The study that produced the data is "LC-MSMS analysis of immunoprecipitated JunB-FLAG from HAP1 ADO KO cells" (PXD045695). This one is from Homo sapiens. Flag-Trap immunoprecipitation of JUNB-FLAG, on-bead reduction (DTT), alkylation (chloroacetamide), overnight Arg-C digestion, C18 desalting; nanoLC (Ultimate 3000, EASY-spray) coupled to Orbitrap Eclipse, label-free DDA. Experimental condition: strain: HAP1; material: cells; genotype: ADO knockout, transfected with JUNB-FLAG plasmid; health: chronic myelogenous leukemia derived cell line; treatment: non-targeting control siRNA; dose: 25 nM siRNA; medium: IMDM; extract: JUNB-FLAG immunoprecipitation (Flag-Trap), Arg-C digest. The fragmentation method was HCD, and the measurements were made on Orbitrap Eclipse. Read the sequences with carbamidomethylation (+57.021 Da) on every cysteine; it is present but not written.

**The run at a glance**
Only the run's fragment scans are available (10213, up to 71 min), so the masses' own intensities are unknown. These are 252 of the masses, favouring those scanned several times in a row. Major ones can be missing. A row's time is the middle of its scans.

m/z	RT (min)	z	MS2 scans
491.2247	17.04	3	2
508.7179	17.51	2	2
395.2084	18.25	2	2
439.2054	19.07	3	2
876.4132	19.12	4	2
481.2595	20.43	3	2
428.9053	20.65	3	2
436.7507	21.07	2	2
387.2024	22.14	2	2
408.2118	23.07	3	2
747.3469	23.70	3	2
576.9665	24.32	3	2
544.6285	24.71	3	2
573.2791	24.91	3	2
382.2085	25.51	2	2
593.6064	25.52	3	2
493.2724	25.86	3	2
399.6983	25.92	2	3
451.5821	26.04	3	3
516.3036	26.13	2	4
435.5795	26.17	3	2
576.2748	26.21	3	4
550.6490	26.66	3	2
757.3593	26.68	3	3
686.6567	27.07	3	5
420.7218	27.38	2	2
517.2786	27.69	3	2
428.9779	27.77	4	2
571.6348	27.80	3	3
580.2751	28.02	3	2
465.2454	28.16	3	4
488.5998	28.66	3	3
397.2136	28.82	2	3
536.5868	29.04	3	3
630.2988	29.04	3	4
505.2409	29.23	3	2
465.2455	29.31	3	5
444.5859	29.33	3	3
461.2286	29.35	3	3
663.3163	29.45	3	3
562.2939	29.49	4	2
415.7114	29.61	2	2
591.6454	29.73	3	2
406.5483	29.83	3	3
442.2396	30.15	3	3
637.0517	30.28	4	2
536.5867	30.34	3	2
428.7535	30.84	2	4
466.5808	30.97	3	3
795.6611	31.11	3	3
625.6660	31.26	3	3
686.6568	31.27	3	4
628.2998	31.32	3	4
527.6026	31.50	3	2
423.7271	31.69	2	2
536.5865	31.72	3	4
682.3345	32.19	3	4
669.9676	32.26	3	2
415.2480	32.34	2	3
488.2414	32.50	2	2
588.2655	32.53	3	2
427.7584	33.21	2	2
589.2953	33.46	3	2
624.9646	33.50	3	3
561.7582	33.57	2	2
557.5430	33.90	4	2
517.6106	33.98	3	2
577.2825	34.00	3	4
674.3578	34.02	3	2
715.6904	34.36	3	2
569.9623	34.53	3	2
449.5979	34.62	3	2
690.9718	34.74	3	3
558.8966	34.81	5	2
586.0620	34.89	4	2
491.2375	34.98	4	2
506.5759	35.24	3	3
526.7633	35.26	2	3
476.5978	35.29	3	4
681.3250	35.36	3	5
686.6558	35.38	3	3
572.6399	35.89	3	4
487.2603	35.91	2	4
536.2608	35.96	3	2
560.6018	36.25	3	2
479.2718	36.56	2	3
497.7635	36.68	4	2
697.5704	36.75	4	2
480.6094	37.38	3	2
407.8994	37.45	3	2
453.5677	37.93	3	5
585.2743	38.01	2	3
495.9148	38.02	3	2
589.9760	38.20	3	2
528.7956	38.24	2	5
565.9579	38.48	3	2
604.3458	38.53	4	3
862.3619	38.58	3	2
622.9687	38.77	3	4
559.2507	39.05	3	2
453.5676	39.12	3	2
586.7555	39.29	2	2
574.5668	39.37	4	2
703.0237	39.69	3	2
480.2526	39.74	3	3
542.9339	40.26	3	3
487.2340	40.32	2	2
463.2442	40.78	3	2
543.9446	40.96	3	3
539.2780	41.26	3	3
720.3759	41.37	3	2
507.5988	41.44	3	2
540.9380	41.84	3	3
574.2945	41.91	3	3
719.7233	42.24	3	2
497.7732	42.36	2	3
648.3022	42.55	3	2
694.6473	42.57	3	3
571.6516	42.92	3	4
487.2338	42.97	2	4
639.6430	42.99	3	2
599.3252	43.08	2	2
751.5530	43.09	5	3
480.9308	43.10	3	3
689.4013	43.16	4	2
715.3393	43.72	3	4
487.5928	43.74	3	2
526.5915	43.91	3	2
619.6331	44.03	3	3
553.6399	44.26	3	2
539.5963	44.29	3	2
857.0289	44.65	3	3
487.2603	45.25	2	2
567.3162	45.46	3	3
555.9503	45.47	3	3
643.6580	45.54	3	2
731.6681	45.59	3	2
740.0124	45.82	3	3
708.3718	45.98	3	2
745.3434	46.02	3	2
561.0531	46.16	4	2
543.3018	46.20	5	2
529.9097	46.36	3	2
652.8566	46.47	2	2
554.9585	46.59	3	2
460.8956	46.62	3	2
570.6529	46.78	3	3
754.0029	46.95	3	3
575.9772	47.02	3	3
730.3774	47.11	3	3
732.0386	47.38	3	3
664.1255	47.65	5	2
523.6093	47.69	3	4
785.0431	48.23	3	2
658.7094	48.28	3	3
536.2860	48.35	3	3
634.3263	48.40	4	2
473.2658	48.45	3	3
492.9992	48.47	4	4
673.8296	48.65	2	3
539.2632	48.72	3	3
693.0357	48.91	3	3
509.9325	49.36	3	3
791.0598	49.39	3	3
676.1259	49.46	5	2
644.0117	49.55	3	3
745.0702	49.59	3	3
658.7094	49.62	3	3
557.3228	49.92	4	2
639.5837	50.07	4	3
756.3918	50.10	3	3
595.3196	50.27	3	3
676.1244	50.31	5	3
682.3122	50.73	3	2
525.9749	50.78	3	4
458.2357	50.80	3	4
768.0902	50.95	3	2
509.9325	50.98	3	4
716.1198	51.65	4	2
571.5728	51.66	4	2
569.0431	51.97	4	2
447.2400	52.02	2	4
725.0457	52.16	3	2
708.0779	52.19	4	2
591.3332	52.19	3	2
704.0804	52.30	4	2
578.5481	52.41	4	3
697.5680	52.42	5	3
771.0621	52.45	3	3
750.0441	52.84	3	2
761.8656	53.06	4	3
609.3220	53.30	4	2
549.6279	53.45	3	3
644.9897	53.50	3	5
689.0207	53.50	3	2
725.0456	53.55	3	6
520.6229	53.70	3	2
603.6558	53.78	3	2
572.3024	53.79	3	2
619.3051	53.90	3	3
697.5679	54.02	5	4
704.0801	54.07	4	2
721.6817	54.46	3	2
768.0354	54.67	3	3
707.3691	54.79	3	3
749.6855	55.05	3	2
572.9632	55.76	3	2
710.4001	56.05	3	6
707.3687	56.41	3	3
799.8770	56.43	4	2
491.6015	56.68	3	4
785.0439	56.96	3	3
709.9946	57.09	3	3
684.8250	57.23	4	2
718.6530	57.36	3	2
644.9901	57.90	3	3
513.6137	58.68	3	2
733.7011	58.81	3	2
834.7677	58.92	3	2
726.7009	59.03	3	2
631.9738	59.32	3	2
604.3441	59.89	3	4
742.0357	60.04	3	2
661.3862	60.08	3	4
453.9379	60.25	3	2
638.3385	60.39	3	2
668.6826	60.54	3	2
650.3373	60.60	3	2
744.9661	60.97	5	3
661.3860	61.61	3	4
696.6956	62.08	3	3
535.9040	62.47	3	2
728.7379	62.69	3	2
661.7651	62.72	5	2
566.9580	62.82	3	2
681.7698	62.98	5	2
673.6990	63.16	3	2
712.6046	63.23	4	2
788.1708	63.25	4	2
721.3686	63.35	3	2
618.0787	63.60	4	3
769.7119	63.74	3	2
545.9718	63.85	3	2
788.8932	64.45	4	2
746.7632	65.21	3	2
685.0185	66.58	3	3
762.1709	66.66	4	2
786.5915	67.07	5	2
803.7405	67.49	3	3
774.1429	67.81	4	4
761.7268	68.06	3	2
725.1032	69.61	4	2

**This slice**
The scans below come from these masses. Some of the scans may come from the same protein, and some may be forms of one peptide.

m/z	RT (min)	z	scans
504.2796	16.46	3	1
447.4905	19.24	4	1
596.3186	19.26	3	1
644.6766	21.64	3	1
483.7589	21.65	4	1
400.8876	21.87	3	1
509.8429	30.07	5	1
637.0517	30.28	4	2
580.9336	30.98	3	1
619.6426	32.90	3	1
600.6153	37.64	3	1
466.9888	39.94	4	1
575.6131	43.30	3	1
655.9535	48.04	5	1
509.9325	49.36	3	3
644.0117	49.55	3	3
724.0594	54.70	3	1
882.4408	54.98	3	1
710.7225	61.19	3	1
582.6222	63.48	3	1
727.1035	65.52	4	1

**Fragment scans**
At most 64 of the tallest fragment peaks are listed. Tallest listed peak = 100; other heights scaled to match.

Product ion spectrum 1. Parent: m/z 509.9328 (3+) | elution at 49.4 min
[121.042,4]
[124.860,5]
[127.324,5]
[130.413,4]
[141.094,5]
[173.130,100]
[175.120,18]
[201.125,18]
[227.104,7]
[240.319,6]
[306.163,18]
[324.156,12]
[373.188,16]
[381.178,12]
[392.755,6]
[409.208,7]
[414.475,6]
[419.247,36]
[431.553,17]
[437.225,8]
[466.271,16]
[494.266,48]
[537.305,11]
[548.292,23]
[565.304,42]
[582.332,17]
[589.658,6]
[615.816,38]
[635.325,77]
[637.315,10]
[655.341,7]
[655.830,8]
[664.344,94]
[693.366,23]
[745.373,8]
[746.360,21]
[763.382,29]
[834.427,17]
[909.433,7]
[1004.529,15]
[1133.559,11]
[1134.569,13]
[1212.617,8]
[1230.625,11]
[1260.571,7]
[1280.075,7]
Best candidate: SIPPEGLAQSELMR
Match confidence: 0.99
Source protein: Phenylalanine--tRNA ligase alpha subunit (FARSA, Q9Y285)
Labelled peaks:
m/z 173.130: a(2)
m/z 175.120: y(1)
m/z 201.125: b(2)
m/z 227.104: internal PE
m/z 306.163: y(2)
m/z 324.156: internal PPE
m/z 373.188: y(6)-H2O++
m/z 381.178: internal PPEG
m/z 419.247: y(3)
m/z 494.266: internal PPEGL
m/z 548.292: y(4)
m/z 565.304: internal PPEGLA
m/z 615.816: y(11)++
m/z 635.325: y(5)
m/z 655.341: y(12)-H2O++
m/z 655.830: y(12)-NH3++
m/z 664.344: y(12)++
m/z 745.373: y(6)-H2O
m/z 746.360: y(6)-NH3
m/z 763.382: y(6)
m/z 834.427: y(7)
m/z 1004.529: y(9)
m/z 1212.617: y(11)-H2O
m/z 1230.625: y(11)

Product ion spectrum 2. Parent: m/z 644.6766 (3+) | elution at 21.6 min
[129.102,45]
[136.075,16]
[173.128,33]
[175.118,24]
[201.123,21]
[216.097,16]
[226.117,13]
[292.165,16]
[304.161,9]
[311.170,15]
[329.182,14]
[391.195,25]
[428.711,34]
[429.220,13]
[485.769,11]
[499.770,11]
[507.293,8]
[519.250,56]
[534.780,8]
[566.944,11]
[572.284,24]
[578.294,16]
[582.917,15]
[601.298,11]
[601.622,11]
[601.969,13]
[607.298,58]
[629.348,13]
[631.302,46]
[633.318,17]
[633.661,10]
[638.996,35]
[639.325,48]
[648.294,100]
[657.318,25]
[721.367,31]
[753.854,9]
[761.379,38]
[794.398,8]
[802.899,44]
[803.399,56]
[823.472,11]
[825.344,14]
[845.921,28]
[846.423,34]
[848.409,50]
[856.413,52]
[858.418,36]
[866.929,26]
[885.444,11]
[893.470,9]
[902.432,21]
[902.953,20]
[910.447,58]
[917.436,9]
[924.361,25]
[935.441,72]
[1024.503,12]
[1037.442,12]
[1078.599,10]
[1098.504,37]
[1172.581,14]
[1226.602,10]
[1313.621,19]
Best candidate: KLALQKNVICDKCEGR
Match confidence: 0.90
Source protein: DnaJ homolog subfamily A member 1 (DNAJA1, P31689)
Labelled peaks:
m/z 175.118: y(1)
m/z 631.302: y(5)-H2O
m/z 638.996: prec-NH3+++
m/z 639.325: prec-NH3+++ 13C
m/z 753.854: y(12)++
m/z 845.921: y(14)++
m/z 846.423: y(14)++ 13C
m/z 924.361: y(7)
m/z 1037.442: y(8)

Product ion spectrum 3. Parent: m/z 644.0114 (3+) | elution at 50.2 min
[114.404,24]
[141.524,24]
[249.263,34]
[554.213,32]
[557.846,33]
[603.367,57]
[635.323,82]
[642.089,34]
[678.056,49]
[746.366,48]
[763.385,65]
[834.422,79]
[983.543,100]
Relative to scan 1, the neutral mass is about 402.24 Da heavier. Recurring here: scan 1's y(5), y(6) and y(7). Moved by the same mass: scan 1's b(2) to 603.367 (b(5) here).
Best candidate: VFRSIPPEGLAQSELMR
Match confidence: 0.90
Source protein: Phenylalanine--tRNA ligase alpha subunit (FARSA, Q9Y285)
Labelled peaks:
m/z 603.367: b(5)
m/z 635.323: y(5)
m/z 763.385: y(6)
m/z 834.422: y(7)
m/z 983.543: b(9)

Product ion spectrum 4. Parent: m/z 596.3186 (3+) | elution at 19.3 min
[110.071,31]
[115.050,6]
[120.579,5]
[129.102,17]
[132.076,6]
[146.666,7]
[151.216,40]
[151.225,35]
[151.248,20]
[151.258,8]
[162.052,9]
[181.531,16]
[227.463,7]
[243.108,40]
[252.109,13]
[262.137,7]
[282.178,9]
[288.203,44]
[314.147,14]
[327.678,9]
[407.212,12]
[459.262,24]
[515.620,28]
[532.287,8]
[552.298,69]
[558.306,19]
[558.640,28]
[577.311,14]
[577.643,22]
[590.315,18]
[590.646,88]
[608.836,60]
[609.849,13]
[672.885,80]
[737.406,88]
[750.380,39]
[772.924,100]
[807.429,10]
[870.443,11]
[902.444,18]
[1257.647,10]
Best candidate: GGQAEKLGEKERSELR
Match confidence: 0.99
Source protein: Phenylalanine--tRNA ligase alpha subunit (FARSA, Q9Y285)
Labelled peaks:
m/z 115.050: b(2)
m/z 243.108: b(3)
m/z 288.203: y(2)
m/z 314.147: b(4)
m/z 459.262: y(7)++
m/z 515.620: y(13)+++
m/z 552.298: y(9)++
m/z 558.306: y(14)+++
m/z 558.640: y(14)+++ 13C
m/z 577.311: y(15)+++
m/z 577.643: y(15)+++ 13C
m/z 590.315: prec-H2O+++
m/z 590.646: prec-NH3+++
m/z 608.836: y(10)++
m/z 672.885: y(11)++
m/z 737.406: y(12)++
m/z 750.380: b(14)++
m/z 772.924: y(13)++
m/z 870.443: b(9)

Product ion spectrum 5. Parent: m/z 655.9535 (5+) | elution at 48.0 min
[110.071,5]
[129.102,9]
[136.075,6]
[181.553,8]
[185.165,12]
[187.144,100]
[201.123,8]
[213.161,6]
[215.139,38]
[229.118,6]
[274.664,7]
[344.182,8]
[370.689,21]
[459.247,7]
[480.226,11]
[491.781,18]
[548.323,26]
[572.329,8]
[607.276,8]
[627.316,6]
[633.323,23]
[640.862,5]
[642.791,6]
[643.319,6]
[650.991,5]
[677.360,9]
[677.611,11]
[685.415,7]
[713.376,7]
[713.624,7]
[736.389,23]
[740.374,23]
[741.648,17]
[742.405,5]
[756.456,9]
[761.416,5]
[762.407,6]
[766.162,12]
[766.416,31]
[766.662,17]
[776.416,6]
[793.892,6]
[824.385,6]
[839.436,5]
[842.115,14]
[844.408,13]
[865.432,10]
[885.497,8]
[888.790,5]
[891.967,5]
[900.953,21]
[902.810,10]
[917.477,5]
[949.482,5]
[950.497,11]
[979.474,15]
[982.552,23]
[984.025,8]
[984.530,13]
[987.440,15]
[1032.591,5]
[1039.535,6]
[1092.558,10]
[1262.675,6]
Best candidate: TIVITSHPGQIVKHGDIKCVLNEGMPIYR
Match confidence: 0.90
Source protein: DnaJ homolog subfamily A member 1 (DNAJA1, P31689)
Labelled peaks:
m/z 110.071: Imm-H
m/z 136.075: Imm-Y
m/z 187.144: a(2)
m/z 215.139: b(2)
m/z 274.664: y(4)++
m/z 548.323: y(4)
m/z 677.360: y(17)+++
m/z 736.389: y(6)
m/z 740.374: y(12)++
m/z 756.456: b(14)++
m/z 842.115: y(22)+++
m/z 865.432: y(7)
m/z 950.497: y(25)+++
m/z 979.474: y(8)
m/z 1092.558: y(9)
m/z 1262.675: y(22)++

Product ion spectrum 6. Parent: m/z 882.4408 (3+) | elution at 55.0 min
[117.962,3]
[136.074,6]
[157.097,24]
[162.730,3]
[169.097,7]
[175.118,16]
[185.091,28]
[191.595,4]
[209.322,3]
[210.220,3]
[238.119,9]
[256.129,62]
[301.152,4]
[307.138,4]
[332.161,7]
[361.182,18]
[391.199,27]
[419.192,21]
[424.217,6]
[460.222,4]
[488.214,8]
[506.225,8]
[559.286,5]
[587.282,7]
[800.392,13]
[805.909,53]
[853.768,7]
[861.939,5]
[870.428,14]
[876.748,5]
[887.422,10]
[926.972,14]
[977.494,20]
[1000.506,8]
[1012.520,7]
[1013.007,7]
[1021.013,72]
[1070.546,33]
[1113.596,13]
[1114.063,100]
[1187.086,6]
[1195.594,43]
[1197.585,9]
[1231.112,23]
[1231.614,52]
Best candidate: SPAYSVSTIEPREDLLSPVQDADR
Match confidence: 0.99
Source protein: SLIT and NTRK-like protein 5 (SLITRK5, O94991)
Labelled peaks:
m/z 136.074: Imm-Y
m/z 157.097: a(2)
m/z 169.097: internal PA
m/z 175.118: y(1)
m/z 185.091: b(2)
m/z 238.119: b(3)-H2O
m/z 256.129: b(3)
m/z 332.161: internal PAY
m/z 361.182: y(3)
m/z 391.199: a(4)
m/z 419.192: b(4)
m/z 488.214: b(5)-H2O
m/z 506.225: b(5)
m/z 587.282: b(6)-H2O
m/z 800.392: y(7)
m/z 805.909: y(14)++
m/z 870.428: y(15)++
m/z 887.422: y(8)
m/z 926.972: y(16)++
m/z 977.494: y(17)++
m/z 1000.506: y(9)
m/z 1012.520: b(19)-H2O++
m/z 1013.007: b(19)-NH3++
m/z 1021.013: y(18)++
m/z 1070.546: y(19)++
m/z 1113.596: y(10)
m/z 1114.063: y(20)++
m/z 1187.086: y(21)-NH3++
m/z 1195.594: y(21)++
m/z 1231.112: y(22)++
m/z 1231.614: y(22)++ 13C

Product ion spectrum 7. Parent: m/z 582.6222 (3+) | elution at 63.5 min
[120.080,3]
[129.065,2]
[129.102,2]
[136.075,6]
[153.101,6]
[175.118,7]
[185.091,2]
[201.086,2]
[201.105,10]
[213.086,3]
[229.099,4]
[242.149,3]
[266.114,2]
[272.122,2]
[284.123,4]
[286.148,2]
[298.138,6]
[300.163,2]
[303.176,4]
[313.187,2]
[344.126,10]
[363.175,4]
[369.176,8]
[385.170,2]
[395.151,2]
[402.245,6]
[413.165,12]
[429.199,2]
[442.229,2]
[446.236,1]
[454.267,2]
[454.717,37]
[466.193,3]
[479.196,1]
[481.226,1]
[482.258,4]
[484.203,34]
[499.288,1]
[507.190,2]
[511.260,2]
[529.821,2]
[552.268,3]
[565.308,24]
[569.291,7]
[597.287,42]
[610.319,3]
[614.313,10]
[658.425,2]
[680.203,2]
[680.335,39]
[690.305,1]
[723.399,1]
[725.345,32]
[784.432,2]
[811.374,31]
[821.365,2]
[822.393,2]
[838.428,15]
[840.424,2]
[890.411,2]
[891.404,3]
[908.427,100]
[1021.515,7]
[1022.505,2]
Best candidate: DPAEALQLPMDYVQR
Match confidence: 0.99
Source protein: Phenylalanine--tRNA ligase alpha subunit (FARSA, Q9Y285)
Labelled peaks:
m/z 136.075: Imm-Y
m/z 175.118: y(1)
m/z 185.091: a(2)
m/z 201.086: internal AE
m/z 201.105: internal PM-CO
m/z 213.086: b(2)
m/z 229.099: internal PM
m/z 242.149: internal LQ
m/z 266.114: b(3)-H2O
m/z 272.122: internal AEA
m/z 284.123: b(3)
m/z 286.148: y(2)-NH3
m/z 298.138: internal PAE
m/z 303.176: y(2)
m/z 313.187: internal ALQ
m/z 344.126: internal PMD
m/z 369.176: internal PAEA
m/z 385.170: a(4)
m/z 395.151: b(4)-H2O
m/z 402.245: y(3)
m/z 413.165: b(4)
m/z 442.229: internal EALQ
m/z 454.717: y(7)++
m/z 466.193: b(5)-H2O
m/z 482.258: internal PAEAL
m/z 484.203: b(5)
m/z 507.190: internal PMDY
m/z 511.260: y(8)++
m/z 565.308: y(4)
m/z 569.291: a(6)
m/z 597.287: b(6)
m/z 610.319: internal PAEALQ
m/z 680.335: y(5)
m/z 725.345: b(7)
m/z 811.374: y(6)
m/z 838.428: b(8)
m/z 890.411: y(7)-H2O
m/z 891.404: y(7)-NH3
m/z 908.427: y(7)
m/z 1021.515: y(8)

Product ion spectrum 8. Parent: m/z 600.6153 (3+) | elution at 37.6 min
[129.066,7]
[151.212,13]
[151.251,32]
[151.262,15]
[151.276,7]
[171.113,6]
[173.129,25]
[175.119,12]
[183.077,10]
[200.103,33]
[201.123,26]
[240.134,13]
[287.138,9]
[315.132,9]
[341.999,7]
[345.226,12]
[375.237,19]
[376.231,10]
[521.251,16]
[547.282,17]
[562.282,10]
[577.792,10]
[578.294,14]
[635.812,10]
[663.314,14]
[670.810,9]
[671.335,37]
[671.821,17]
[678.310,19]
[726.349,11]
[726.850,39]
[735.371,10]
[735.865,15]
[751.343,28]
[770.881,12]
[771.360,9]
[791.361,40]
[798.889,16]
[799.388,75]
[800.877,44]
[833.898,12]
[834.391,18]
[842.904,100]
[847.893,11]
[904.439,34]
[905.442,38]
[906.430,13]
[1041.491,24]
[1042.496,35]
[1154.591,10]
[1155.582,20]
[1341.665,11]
Best candidate: AQVFSCPACRYDLGR
Match confidence: 0.90
Source protein: E3 ubiquitin-protein ligase UHRF1 (UHRF1, Q96T88)
Labelled peaks:
m/z 175.119: y(1)
m/z 183.077: b(2)-NH3
m/z 200.103: b(2)
m/z 345.226: y(3)
m/z 670.810: b(11)++
m/z 751.343: y(12)++
m/z 800.877: y(13)++
Probable second peptide in the scan: LSGAQADLHIEDGDSIR (3+), giving b(2) 201.123, y(3) 375.237, y(7) 791.361, y(8) 904.439, y(10) 1154.591

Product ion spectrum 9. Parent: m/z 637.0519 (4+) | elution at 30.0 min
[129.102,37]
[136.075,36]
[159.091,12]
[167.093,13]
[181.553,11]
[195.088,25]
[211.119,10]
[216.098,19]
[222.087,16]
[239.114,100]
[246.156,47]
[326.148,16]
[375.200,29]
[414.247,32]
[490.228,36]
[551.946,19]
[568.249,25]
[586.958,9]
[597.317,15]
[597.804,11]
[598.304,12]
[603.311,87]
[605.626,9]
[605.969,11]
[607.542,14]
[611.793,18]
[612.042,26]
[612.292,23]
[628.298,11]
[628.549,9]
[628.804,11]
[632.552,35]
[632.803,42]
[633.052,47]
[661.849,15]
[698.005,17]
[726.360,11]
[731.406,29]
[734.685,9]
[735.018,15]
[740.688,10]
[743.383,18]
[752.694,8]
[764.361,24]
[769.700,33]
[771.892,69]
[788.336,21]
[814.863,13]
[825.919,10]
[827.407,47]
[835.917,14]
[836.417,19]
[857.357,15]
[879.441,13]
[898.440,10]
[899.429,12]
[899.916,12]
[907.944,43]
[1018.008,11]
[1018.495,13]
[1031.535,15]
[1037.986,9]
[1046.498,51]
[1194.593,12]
Best candidate: THSQGGYGSQGYKYNWKLDEAR
Match confidence: 0.99
Source protein: Phenylalanine--tRNA ligase alpha subunit (FARSA, Q9Y285)
Labelled peaks:
m/z 136.075: Imm-Y
m/z 159.091: Imm-W
m/z 211.119: a(2)
m/z 216.098: internal SQ
m/z 239.114: b(2)
m/z 246.156: y(2)
m/z 326.148: b(3)
m/z 375.200: y(3)
m/z 490.228: y(4)
m/z 568.249: b(6)
m/z 597.804: y(9)++
m/z 598.304: y(9)++ 13C
m/z 603.311: y(5)
m/z 605.626: y(15)+++
m/z 611.793: y(21)++++
m/z 612.042: y(21)++++ 13C
m/z 612.292: y(21)++++ 13C2
m/z 632.552: prec-H2O++++
m/z 632.803: prec-NH3++++
m/z 633.052: prec-NH3++++ 13C
m/z 661.849: y(10)++
m/z 698.005: y(18)+++
m/z 731.406: y(6)
m/z 740.688: y(19)+++
m/z 743.383: y(11)++
m/z 769.700: y(20)+++
m/z 771.892: y(12)++
m/z 788.336: b(8)
m/z 814.863: b(15)++
m/z 827.407: y(13)-NH3++
m/z 835.917: y(13)++
m/z 836.417: y(13)++ 13C
m/z 857.357: b(9)-H2O
m/z 879.441: y(14)++
m/z 899.429: y(15)-NH3++
m/z 907.944: y(15)++
m/z 1031.535: y(8)
m/z 1037.986: y(18)-NH3++
m/z 1046.498: y(18)++
m/z 1194.593: y(9)

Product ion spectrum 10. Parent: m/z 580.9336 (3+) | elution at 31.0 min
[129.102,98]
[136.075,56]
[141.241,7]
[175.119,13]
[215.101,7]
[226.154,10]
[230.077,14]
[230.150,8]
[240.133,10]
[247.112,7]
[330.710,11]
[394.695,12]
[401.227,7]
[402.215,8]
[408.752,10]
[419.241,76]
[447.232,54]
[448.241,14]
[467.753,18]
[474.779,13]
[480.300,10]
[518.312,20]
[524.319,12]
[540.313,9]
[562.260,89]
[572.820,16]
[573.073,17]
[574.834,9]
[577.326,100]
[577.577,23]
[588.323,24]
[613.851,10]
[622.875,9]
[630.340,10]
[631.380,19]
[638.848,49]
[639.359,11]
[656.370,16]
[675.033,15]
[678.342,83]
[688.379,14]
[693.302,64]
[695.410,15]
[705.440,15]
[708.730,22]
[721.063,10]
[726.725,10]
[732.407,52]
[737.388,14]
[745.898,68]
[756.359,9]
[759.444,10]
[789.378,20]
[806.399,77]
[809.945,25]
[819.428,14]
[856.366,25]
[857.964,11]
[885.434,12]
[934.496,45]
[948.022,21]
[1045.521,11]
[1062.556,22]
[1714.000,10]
Best candidate: DNPKIETSYMDGTNR
Match confidence: 0.90
Source protein: Nidogen-1 (NID1, P14543)
Labelled peaks:
m/z 136.075: Imm-Y
m/z 175.119: y(1)
m/z 230.077: b(2)
m/z 447.232: y(4)
m/z 562.260: y(5)
m/z 693.302: y(6)
m/z 756.359: y(13)++
m/z 856.366: y(7)
m/z 885.434: b(8)

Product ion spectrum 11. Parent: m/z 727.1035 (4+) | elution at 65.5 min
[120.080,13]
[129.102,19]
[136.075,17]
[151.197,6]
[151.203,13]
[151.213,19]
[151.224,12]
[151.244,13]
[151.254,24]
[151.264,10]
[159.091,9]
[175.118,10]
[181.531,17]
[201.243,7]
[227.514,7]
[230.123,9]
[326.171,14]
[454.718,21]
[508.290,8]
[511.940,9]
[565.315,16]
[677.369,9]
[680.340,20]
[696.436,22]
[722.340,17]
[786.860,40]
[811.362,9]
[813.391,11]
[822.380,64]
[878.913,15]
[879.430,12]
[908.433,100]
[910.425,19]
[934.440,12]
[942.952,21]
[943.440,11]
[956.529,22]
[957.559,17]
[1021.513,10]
Compared with scan 7, the neutral mass is about 1159.54 Da heavier. Shared peaks include that scan's y(1), y(4), y(5), y(7), y(7)++ and y(8).
Best candidate: DQHDTFFLRDPAEALQLPMDYVQR
Match confidence: 0.90
Source protein: Phenylalanine--tRNA ligase alpha subunit (FARSA, Q9Y285)
Labelled peaks:
m/z 120.080: Imm-F
m/z 136.075: Imm-Y
m/z 175.118: y(1)
m/z 454.718: y(7)++
m/z 565.315: y(4)
m/z 680.340: y(5)
m/z 722.340: b(12)++
m/z 786.860: b(13)++
m/z 822.380: b(14)++
m/z 878.913: b(15)++
m/z 908.433: y(7)
m/z 934.440: b(16)-NH3++
m/z 942.952: b(16)++
m/z 1021.513: y(8)

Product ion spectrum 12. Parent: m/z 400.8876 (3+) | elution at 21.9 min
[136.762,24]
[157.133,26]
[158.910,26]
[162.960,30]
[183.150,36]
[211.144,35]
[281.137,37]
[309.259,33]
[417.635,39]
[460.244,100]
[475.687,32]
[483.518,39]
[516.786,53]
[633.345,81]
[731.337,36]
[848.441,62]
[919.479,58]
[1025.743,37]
Best candidate: APLASQGWKSR
Match confidence: 0.90
Source protein: Probable ATP-dependent RNA helicase DDX28 (DDX28, Q9NUL7)
Labelled peaks:
m/z 183.150: internal PL-CO
m/z 211.144: internal PL
m/z 460.244: y(8)++
m/z 516.786: y(9)++
m/z 633.345: y(5)
m/z 848.441: y(7)
m/z 919.479: y(8)

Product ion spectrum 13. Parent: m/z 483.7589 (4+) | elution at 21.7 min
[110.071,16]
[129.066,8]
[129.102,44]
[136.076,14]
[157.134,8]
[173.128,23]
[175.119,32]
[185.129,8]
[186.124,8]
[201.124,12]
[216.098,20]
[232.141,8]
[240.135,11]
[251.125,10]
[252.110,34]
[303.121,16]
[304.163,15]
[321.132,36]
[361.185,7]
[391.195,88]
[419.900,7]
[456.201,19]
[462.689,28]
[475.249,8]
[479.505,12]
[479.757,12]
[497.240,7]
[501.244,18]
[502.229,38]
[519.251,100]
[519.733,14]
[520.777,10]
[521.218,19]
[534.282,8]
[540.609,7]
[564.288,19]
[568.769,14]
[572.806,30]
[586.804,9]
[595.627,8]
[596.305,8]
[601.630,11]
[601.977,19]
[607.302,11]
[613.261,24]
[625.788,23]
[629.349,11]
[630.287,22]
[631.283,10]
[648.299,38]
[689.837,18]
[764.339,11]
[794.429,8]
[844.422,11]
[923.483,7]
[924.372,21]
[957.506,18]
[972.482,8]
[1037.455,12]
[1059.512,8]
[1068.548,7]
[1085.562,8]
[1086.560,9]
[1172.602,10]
Same neutral mass as scan 2, in a different charge state and at about the same time. Recurring here: that scan's y(1), y(7) and y(8).
Best candidate: KLALQKNVICDKCEGR
Match confidence: 0.99
Source protein: DnaJ homolog subfamily A member 1 (DNAJA1, P31689)
Labelled peaks:
m/z 175.119: y(1)
m/z 232.141: y(2)
m/z 252.110: y(4)-H2O++
m/z 361.185: y(3)
m/z 462.689: y(7)++
m/z 479.505: prec-NH3++++
m/z 479.757: prec-NH3++++ 13C
m/z 521.218: y(4)
m/z 540.609: y(13)+++
m/z 564.288: y(14)+++
m/z 568.769: y(9)++
m/z 601.977: y(15)+++
m/z 625.788: y(10)++
m/z 689.837: y(11)++
m/z 764.339: y(6)
m/z 924.372: y(7)
m/z 1037.455: y(8)

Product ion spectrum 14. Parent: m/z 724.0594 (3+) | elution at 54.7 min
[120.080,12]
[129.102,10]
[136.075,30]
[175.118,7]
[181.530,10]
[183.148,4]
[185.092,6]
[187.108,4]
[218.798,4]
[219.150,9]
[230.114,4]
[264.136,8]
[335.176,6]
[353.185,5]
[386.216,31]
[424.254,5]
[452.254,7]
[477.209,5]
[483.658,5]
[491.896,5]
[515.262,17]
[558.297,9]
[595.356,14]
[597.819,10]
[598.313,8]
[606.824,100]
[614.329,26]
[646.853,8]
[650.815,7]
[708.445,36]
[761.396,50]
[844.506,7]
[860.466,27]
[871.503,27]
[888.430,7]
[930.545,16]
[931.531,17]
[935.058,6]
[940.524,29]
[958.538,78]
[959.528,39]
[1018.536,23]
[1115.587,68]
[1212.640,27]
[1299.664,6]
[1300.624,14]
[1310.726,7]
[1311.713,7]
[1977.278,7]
Best candidate: LREPVLYSPPSAVFVEPNR
Match confidence: 0.99
Source protein: SLIT and NTRK-like protein 5 (SLITRK5, O94991)
Labelled peaks:
m/z 120.080: Imm-F
m/z 136.075: Imm-Y
m/z 175.118: y(1)
m/z 185.092: internal SP
m/z 353.185: internal PPSA
m/z 386.216: y(3)
m/z 452.254: internal PPSAV
m/z 515.262: y(4)
m/z 558.297: y(10)++
m/z 595.356: b(5)
m/z 597.819: y(11)-H2O++
m/z 598.313: y(11)-NH3++
m/z 606.824: y(11)++
m/z 614.329: y(5)
m/z 646.853: b(12)-H2O++
m/z 708.445: b(6)
m/z 761.396: y(6)
m/z 860.466: y(7)
m/z 871.503: b(7)
m/z 930.545: a(8)
m/z 940.524: b(8)-H2O
m/z 958.538: b(8)
m/z 1018.536: y(9)
m/z 1115.587: y(10)
m/z 1212.640: y(11)
m/z 1299.664: y(12)
m/z 1310.726: b(12)

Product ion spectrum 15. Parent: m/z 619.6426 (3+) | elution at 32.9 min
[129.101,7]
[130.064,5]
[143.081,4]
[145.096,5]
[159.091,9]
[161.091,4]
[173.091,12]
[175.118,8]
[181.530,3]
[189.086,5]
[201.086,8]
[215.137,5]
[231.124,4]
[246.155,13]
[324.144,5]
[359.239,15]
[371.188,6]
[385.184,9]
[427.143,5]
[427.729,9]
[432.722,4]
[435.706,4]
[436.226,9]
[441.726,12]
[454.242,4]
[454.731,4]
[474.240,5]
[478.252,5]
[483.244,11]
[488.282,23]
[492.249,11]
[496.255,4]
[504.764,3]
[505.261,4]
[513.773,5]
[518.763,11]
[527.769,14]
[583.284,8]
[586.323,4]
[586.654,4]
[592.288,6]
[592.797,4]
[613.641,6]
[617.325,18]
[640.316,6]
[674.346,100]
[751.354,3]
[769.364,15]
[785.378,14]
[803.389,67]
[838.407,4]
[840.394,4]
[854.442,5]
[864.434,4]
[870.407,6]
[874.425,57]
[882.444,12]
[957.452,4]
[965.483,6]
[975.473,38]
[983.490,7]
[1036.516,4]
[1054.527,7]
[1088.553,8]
Best candidate: STKHWELTAEGEEIAR
Match confidence: 0.99
Source protein: Phenylalanine--tRNA ligase alpha subunit (FARSA, Q9Y285)
Labelled peaks:
m/z 145.096: internal TA-CO
m/z 159.091: Imm-W
m/z 161.091: a(2)
m/z 173.091: internal TA
m/z 175.118: y(1)
m/z 189.086: b(2)
m/z 201.086: internal AE
m/z 215.137: internal LT
m/z 246.155: y(2)
m/z 324.144: internal HW
m/z 359.239: y(3)
m/z 385.184: b(6)++
m/z 432.722: b(7)-H2O++
m/z 436.226: b(4)-H2O
m/z 441.726: b(7)++
m/z 454.242: b(4)
m/z 483.244: b(8)-H2O++
m/z 488.282: y(4)
m/z 492.249: b(8)++
m/z 518.763: b(9)-H2O++
m/z 527.769: b(9)++
m/z 583.284: b(10)-H2O++
m/z 592.288: b(10)++
m/z 613.641: prec-H2O+++
m/z 617.325: y(5)
m/z 640.316: b(5)
m/z 674.346: y(6)
m/z 751.354: b(6)-H2O
m/z 769.364: b(6)
m/z 785.378: y(7)-H2O
m/z 803.389: y(7)
m/z 864.434: b(7)-H2O
m/z 874.425: y(8)
m/z 882.444: b(7)
m/z 957.452: y(9)-H2O
m/z 965.483: b(8)-H2O
m/z 975.473: y(9)
m/z 983.490: b(8)
m/z 1036.516: b(9)-H2O
m/z 1054.527: b(9)
m/z 1088.553: y(10)

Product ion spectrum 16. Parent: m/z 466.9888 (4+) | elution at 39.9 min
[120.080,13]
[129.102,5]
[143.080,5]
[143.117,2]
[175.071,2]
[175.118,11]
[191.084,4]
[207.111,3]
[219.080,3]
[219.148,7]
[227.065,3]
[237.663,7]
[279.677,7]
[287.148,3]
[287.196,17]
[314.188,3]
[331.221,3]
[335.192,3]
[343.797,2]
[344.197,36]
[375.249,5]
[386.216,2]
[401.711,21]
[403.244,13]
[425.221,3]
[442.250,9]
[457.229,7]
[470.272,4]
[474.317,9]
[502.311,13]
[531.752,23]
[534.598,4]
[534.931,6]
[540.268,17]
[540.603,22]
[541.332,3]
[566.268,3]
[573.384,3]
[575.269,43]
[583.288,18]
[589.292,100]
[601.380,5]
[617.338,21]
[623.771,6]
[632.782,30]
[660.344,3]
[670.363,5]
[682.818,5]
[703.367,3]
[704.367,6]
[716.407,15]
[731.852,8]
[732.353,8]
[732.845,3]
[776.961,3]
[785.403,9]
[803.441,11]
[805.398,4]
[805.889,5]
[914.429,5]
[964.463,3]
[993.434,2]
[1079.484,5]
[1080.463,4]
Best candidate: VFRVVDSMEDEVQRR
Match confidence: 0.99
Source protein: Phenylalanine--tRNA ligase alpha subunit (FARSA, Q9Y285)
Labelled peaks:
m/z 120.080: Imm-F
m/z 175.118: y(1)
m/z 191.084: internal SM-CO
m/z 219.080: internal SM
m/z 219.148: a(2)
m/z 279.677: y(4)++
m/z 331.221: y(2)
m/z 335.192: y(5)-H2O++
m/z 344.197: y(5)++
m/z 375.249: a(3)
m/z 386.216: b(3)-NH3
m/z 401.711: y(6)++
m/z 403.244: b(3)
m/z 442.250: y(3)-NH3
m/z 457.229: y(7)-H2O++
m/z 470.272: internal RVVD
m/z 474.317: a(4)
m/z 502.311: b(4)
m/z 531.752: y(8)++
m/z 540.268: y(13)+++
m/z 540.603: y(13)+++ 13C
m/z 566.268: y(9)-H2O++
m/z 573.384: a(5)
m/z 575.269: y(9)++
m/z 589.292: y(14)+++
m/z 601.380: b(5)
m/z 623.771: y(10)-H2O++
m/z 632.782: y(10)++
m/z 670.363: y(5)-NH3
m/z 716.407: b(6)
m/z 731.852: y(12)++
m/z 732.353: y(12)++ 13C
m/z 803.441: b(7)
m/z 914.429: y(7)-NH3

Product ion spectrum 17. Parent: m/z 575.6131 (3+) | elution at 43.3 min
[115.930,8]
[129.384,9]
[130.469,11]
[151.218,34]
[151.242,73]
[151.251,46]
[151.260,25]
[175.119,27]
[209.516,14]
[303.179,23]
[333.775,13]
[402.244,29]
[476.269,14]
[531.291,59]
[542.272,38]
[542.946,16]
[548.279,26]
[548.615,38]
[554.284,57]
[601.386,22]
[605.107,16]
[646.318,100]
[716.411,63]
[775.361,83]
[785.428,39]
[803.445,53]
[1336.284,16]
Relative to scan 16, this peptide measures about 140.11 Da lighter. Recurring here: scan 16's b(5), b(6), b(7) and y(1).
Best candidate: VFRVVDSM[+15.9949]EDEVQR
Match confidence: 0.99
Source protein: Phenylalanine--tRNA ligase alpha subunit (FARSA, Q9Y285)
Labelled peaks:
m/z 175.119: y(1)
m/z 303.179: y(2)
m/z 402.244: y(3)
m/z 531.291: y(4)
m/z 554.284: prec-CH4SO+++
m/z 601.386: b(5)
m/z 646.318: y(5)
m/z 716.411: b(6)
m/z 775.361: y(6)
m/z 785.428: b(7)-H2O
m/z 803.445: b(7)

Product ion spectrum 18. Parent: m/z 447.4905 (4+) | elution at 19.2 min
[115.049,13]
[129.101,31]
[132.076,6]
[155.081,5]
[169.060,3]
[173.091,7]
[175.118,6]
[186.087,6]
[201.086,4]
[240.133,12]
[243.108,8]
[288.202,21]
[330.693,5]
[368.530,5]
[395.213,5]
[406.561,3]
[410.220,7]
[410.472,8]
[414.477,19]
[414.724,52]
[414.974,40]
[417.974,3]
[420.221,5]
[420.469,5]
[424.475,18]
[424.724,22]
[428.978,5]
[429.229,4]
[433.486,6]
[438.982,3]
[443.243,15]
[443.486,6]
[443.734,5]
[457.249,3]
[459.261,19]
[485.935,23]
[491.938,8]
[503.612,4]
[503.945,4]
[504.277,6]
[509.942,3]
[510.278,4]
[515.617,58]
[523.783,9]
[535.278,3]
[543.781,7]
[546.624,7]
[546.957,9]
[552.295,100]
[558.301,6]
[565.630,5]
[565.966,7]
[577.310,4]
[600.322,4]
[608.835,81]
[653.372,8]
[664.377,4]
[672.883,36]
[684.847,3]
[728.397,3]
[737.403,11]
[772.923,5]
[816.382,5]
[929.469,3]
Same neutral mass as scan 4, at another charge and at about the same time. Recurring here: that scan's y(9)++, y(10)++, y(11)++, y(12)++, y(13)++, y(13)+++, y(14)+++ and y(15)+++.
Best candidate: GGQAEKLGEKERSELR
Match confidence: 0.99
Source protein: Phenylalanine--tRNA ligase alpha subunit (FARSA, Q9Y285)
Labelled peaks:
m/z 115.049: b(2)
m/z 173.091: internal AE-CO
m/z 175.118: y(1)
m/z 186.087: internal GQ
m/z 201.086: internal AE
m/z 243.108: b(3)
m/z 288.202: y(2)
m/z 330.693: y(5)++
m/z 368.530: y(9)+++
m/z 395.213: y(6)++
m/z 459.261: y(7)++
m/z 491.938: y(12)+++
m/z 504.277: y(4)
m/z 515.617: y(13)+++
m/z 523.783: y(8)++
m/z 543.781: y(9)-NH3++
m/z 552.295: y(9)++
m/z 558.301: y(14)+++
m/z 577.310: y(15)+++
m/z 600.322: y(10)-NH3++
m/z 608.835: y(10)++
m/z 672.883: y(11)++
m/z 728.397: y(12)-H2O++
m/z 737.403: y(12)++
m/z 772.923: y(13)++

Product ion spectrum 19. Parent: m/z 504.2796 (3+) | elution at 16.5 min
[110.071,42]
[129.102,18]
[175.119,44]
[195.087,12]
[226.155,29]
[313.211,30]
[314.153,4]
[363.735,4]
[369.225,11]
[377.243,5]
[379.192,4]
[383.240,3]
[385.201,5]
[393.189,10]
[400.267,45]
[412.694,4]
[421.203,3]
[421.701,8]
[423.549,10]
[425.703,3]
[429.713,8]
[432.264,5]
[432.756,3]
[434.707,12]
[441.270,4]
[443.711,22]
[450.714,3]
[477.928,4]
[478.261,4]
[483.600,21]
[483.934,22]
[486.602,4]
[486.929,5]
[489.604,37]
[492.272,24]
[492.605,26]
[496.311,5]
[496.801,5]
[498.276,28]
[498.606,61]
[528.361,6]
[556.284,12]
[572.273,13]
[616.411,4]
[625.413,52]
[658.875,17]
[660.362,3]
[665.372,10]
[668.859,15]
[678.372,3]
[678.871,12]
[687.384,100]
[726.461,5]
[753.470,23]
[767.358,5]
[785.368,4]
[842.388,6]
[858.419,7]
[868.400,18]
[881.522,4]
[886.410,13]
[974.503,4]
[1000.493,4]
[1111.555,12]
Best candidate: HGFREGTTPKPKR
Match confidence: 0.99
Source protein: Large ribosomal subunit protein eL37 (RPL37, P61927)
Labelled peaks:
m/z 110.071: Imm-H
m/z 175.119: y(1)
m/z 195.087: b(2)
m/z 226.155: internal PK
m/z 313.211: y(5)++
m/z 314.153: b(5)++
m/z 363.735: y(6)++
m/z 383.240: y(3)-NH3
m/z 393.189: b(7)++
m/z 400.267: y(3)
m/z 434.707: b(8)-H2O++
m/z 443.711: b(8)++
m/z 498.276: prec-H2O+++
m/z 498.606: prec-NH3+++
m/z 528.361: y(4)
m/z 556.284: b(10)++
m/z 625.413: y(5)
m/z 658.875: y(11)++
m/z 668.859: b(12)++
m/z 678.871: y(12)-NH3++
m/z 687.384: y(12)++
m/z 726.461: y(6)
m/z 767.358: b(7)-H2O
m/z 785.368: b(7)
m/z 858.419: a(8)
m/z 868.400: b(8)-H2O
m/z 886.410: b(8)
m/z 1111.555: b(10)

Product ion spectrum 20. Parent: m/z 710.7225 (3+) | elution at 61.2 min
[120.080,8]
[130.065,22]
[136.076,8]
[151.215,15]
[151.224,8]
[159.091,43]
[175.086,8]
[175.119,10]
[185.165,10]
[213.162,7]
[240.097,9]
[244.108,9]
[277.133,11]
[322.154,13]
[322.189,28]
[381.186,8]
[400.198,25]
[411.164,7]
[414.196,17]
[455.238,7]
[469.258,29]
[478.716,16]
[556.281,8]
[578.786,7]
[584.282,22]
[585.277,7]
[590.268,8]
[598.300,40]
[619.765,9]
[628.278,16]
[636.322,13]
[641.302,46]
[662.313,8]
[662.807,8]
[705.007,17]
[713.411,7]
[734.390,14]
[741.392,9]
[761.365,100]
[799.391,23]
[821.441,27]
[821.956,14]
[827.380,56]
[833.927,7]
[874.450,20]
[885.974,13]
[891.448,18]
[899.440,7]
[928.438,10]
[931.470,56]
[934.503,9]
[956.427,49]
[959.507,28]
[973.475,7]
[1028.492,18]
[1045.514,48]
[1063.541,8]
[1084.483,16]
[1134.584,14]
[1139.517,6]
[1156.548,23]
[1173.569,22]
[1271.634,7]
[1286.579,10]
Best candidate: VLFETDLVNPRGIVTDSVR
Match confidence: 0.90
Source protein: Nidogen-1 (NID1, P14543)
Labelled peaks:
m/z 120.080: Imm-F
m/z 175.119: y(1)
m/z 185.165: a(2)
m/z 213.162: b(2)
m/z 713.411: y(13)++
m/z 821.441: y(15)++
m/z 885.974: y(16)++
m/z 959.507: y(17)++

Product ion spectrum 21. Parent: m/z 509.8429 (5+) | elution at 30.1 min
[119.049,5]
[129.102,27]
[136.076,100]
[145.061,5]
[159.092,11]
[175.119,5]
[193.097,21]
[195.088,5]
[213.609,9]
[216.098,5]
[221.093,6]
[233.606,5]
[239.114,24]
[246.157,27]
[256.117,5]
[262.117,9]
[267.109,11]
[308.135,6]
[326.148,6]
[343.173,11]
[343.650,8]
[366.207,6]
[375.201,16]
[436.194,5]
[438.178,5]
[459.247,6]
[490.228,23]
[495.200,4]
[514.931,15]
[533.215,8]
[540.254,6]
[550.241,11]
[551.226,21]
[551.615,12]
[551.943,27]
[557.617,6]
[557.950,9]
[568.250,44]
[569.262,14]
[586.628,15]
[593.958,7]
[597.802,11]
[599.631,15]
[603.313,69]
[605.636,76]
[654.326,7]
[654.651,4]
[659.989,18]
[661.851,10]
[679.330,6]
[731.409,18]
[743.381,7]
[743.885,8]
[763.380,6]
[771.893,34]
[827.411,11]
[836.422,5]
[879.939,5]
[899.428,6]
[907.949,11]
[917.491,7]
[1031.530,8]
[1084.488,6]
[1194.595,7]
Same neutral mass as scan 9, at another charge and at about the same time. Shared peaks include that scan's y(8), y(9), y(9)++, y(10)++, y(11)++, y(12)++, y(15)++ and y(15)+++.
Best candidate: THSQGGYGSQGYKYNWKLDEAR
Match confidence: 0.99
Source protein: Phenylalanine--tRNA ligase alpha subunit (FARSA, Q9Y285)
Labelled peaks:
m/z 136.076: Imm-Y
m/z 145.061: internal GS
m/z 159.092: Imm-W
m/z 175.119: y(1)
m/z 193.097: internal GY-CO
m/z 216.098: internal SQ
m/z 221.093: internal GY
m/z 239.114: b(2)
m/z 246.157: y(2)
m/z 256.117: b(5)++
m/z 308.135: b(3)-H2O
m/z 326.148: b(3)
m/z 366.207: y(6)++
m/z 375.201: y(3)
m/z 436.194: b(4)-H2O
m/z 459.247: y(7)++
m/z 490.228: y(4)
m/z 514.931: y(12)+++
m/z 540.254: a(6)
m/z 550.241: b(6)-H2O
m/z 551.226: b(6)-NH3
m/z 557.617: y(13)+++
m/z 557.950: y(13)+++ 13C
m/z 568.250: b(6)
m/z 586.628: y(14)+++
m/z 597.802: y(9)++
m/z 603.313: y(5)
m/z 605.636: y(15)+++
m/z 659.989: y(16)+++
m/z 661.851: y(10)++
m/z 731.409: y(6)
m/z 743.381: y(11)++
m/z 743.885: y(11)++ 13C
m/z 763.380: y(12)-NH3++
m/z 771.893: y(12)++
m/z 827.411: y(13)-NH3++
m/z 899.428: y(15)-NH3++
m/z 907.949: y(15)++
m/z 917.491: y(7)
m/z 1031.530: y(8)
m/z 1194.595: y(9)

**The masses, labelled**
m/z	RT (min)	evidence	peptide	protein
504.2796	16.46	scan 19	HGFREGTTPKPKR	RPL37
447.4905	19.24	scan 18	GGQAEKLGEKERSELR	FARSA
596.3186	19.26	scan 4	GGQAEKLGEKERSELR	FARSA
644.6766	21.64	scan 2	KLALQKNVICDKCEGR	DNAJA1
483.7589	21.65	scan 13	KLALQKNVICDKCEGR	DNAJA1
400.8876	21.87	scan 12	APLASQGWKSR	DDX28
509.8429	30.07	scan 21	THSQGGYGSQGYKYNWKLDEAR	FARSA
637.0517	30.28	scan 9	THSQGGYGSQGYKYNWKLDEAR	FARSA
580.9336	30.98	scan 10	DNPKIETSYMDGTNR	NID1
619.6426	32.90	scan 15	STKHWELTAEGEEIAR	FARSA
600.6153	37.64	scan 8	AQVFSCPACRYDLGR	UHRF1
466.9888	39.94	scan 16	VFRVVDSMEDEVQRR	FARSA
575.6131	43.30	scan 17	VFRVVDSM[+15.9949]EDEVQR	FARSA
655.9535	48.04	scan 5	TIVITSHPGQIVKHGDIKCVLNEGMPIYR	DNAJA1
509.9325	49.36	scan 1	SIPPEGLAQSELMR	FARSA
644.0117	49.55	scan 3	VFRSIPPEGLAQSELMR	FARSA
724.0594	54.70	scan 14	LREPVLYSPPSAVFVEPNR	SLITRK5
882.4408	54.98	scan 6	SPAYSVSTIEPREDLLSPVQDADR	SLITRK5
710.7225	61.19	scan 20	VLFETDLVNPRGIVTDSVR	NID1
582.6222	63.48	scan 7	DPAEALQLPMDYVQR	FARSA
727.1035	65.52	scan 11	DQHDTFFLRDPAEALQLPMDYVQR	FARSA

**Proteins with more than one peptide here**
- Scans 1, 3, 4, 7, 9, 11, 15, 16, 17, 18 and 21: 9 peptides of Phenylalanine--tRNA ligase alpha subunit (FARSA, Q9Y285). These scans cover residues 57-72, 80-96, 125-139, 145-160, 272-295 and 299-320 of its 508 residues.
- Scans 2, 5 and 13: 2 peptides of DnaJ homolog subfamily A member 1 (DNAJA1, P31689). These scans cover residues 125-140 and 284-312 of its 397 residues.
- Scans 6 and 14: 2 peptides of SLIT and NTRK-like protein 5 (SLITRK5, O94991). These scans cover residues 830-853 and 911-929 of its 958 residues.
- Scans 10 and 20: 2 peptides of Nidogen-1 (NID1, P14543). These scans cover residues 1057-1075 and 1086-1100 of its 1247 residues.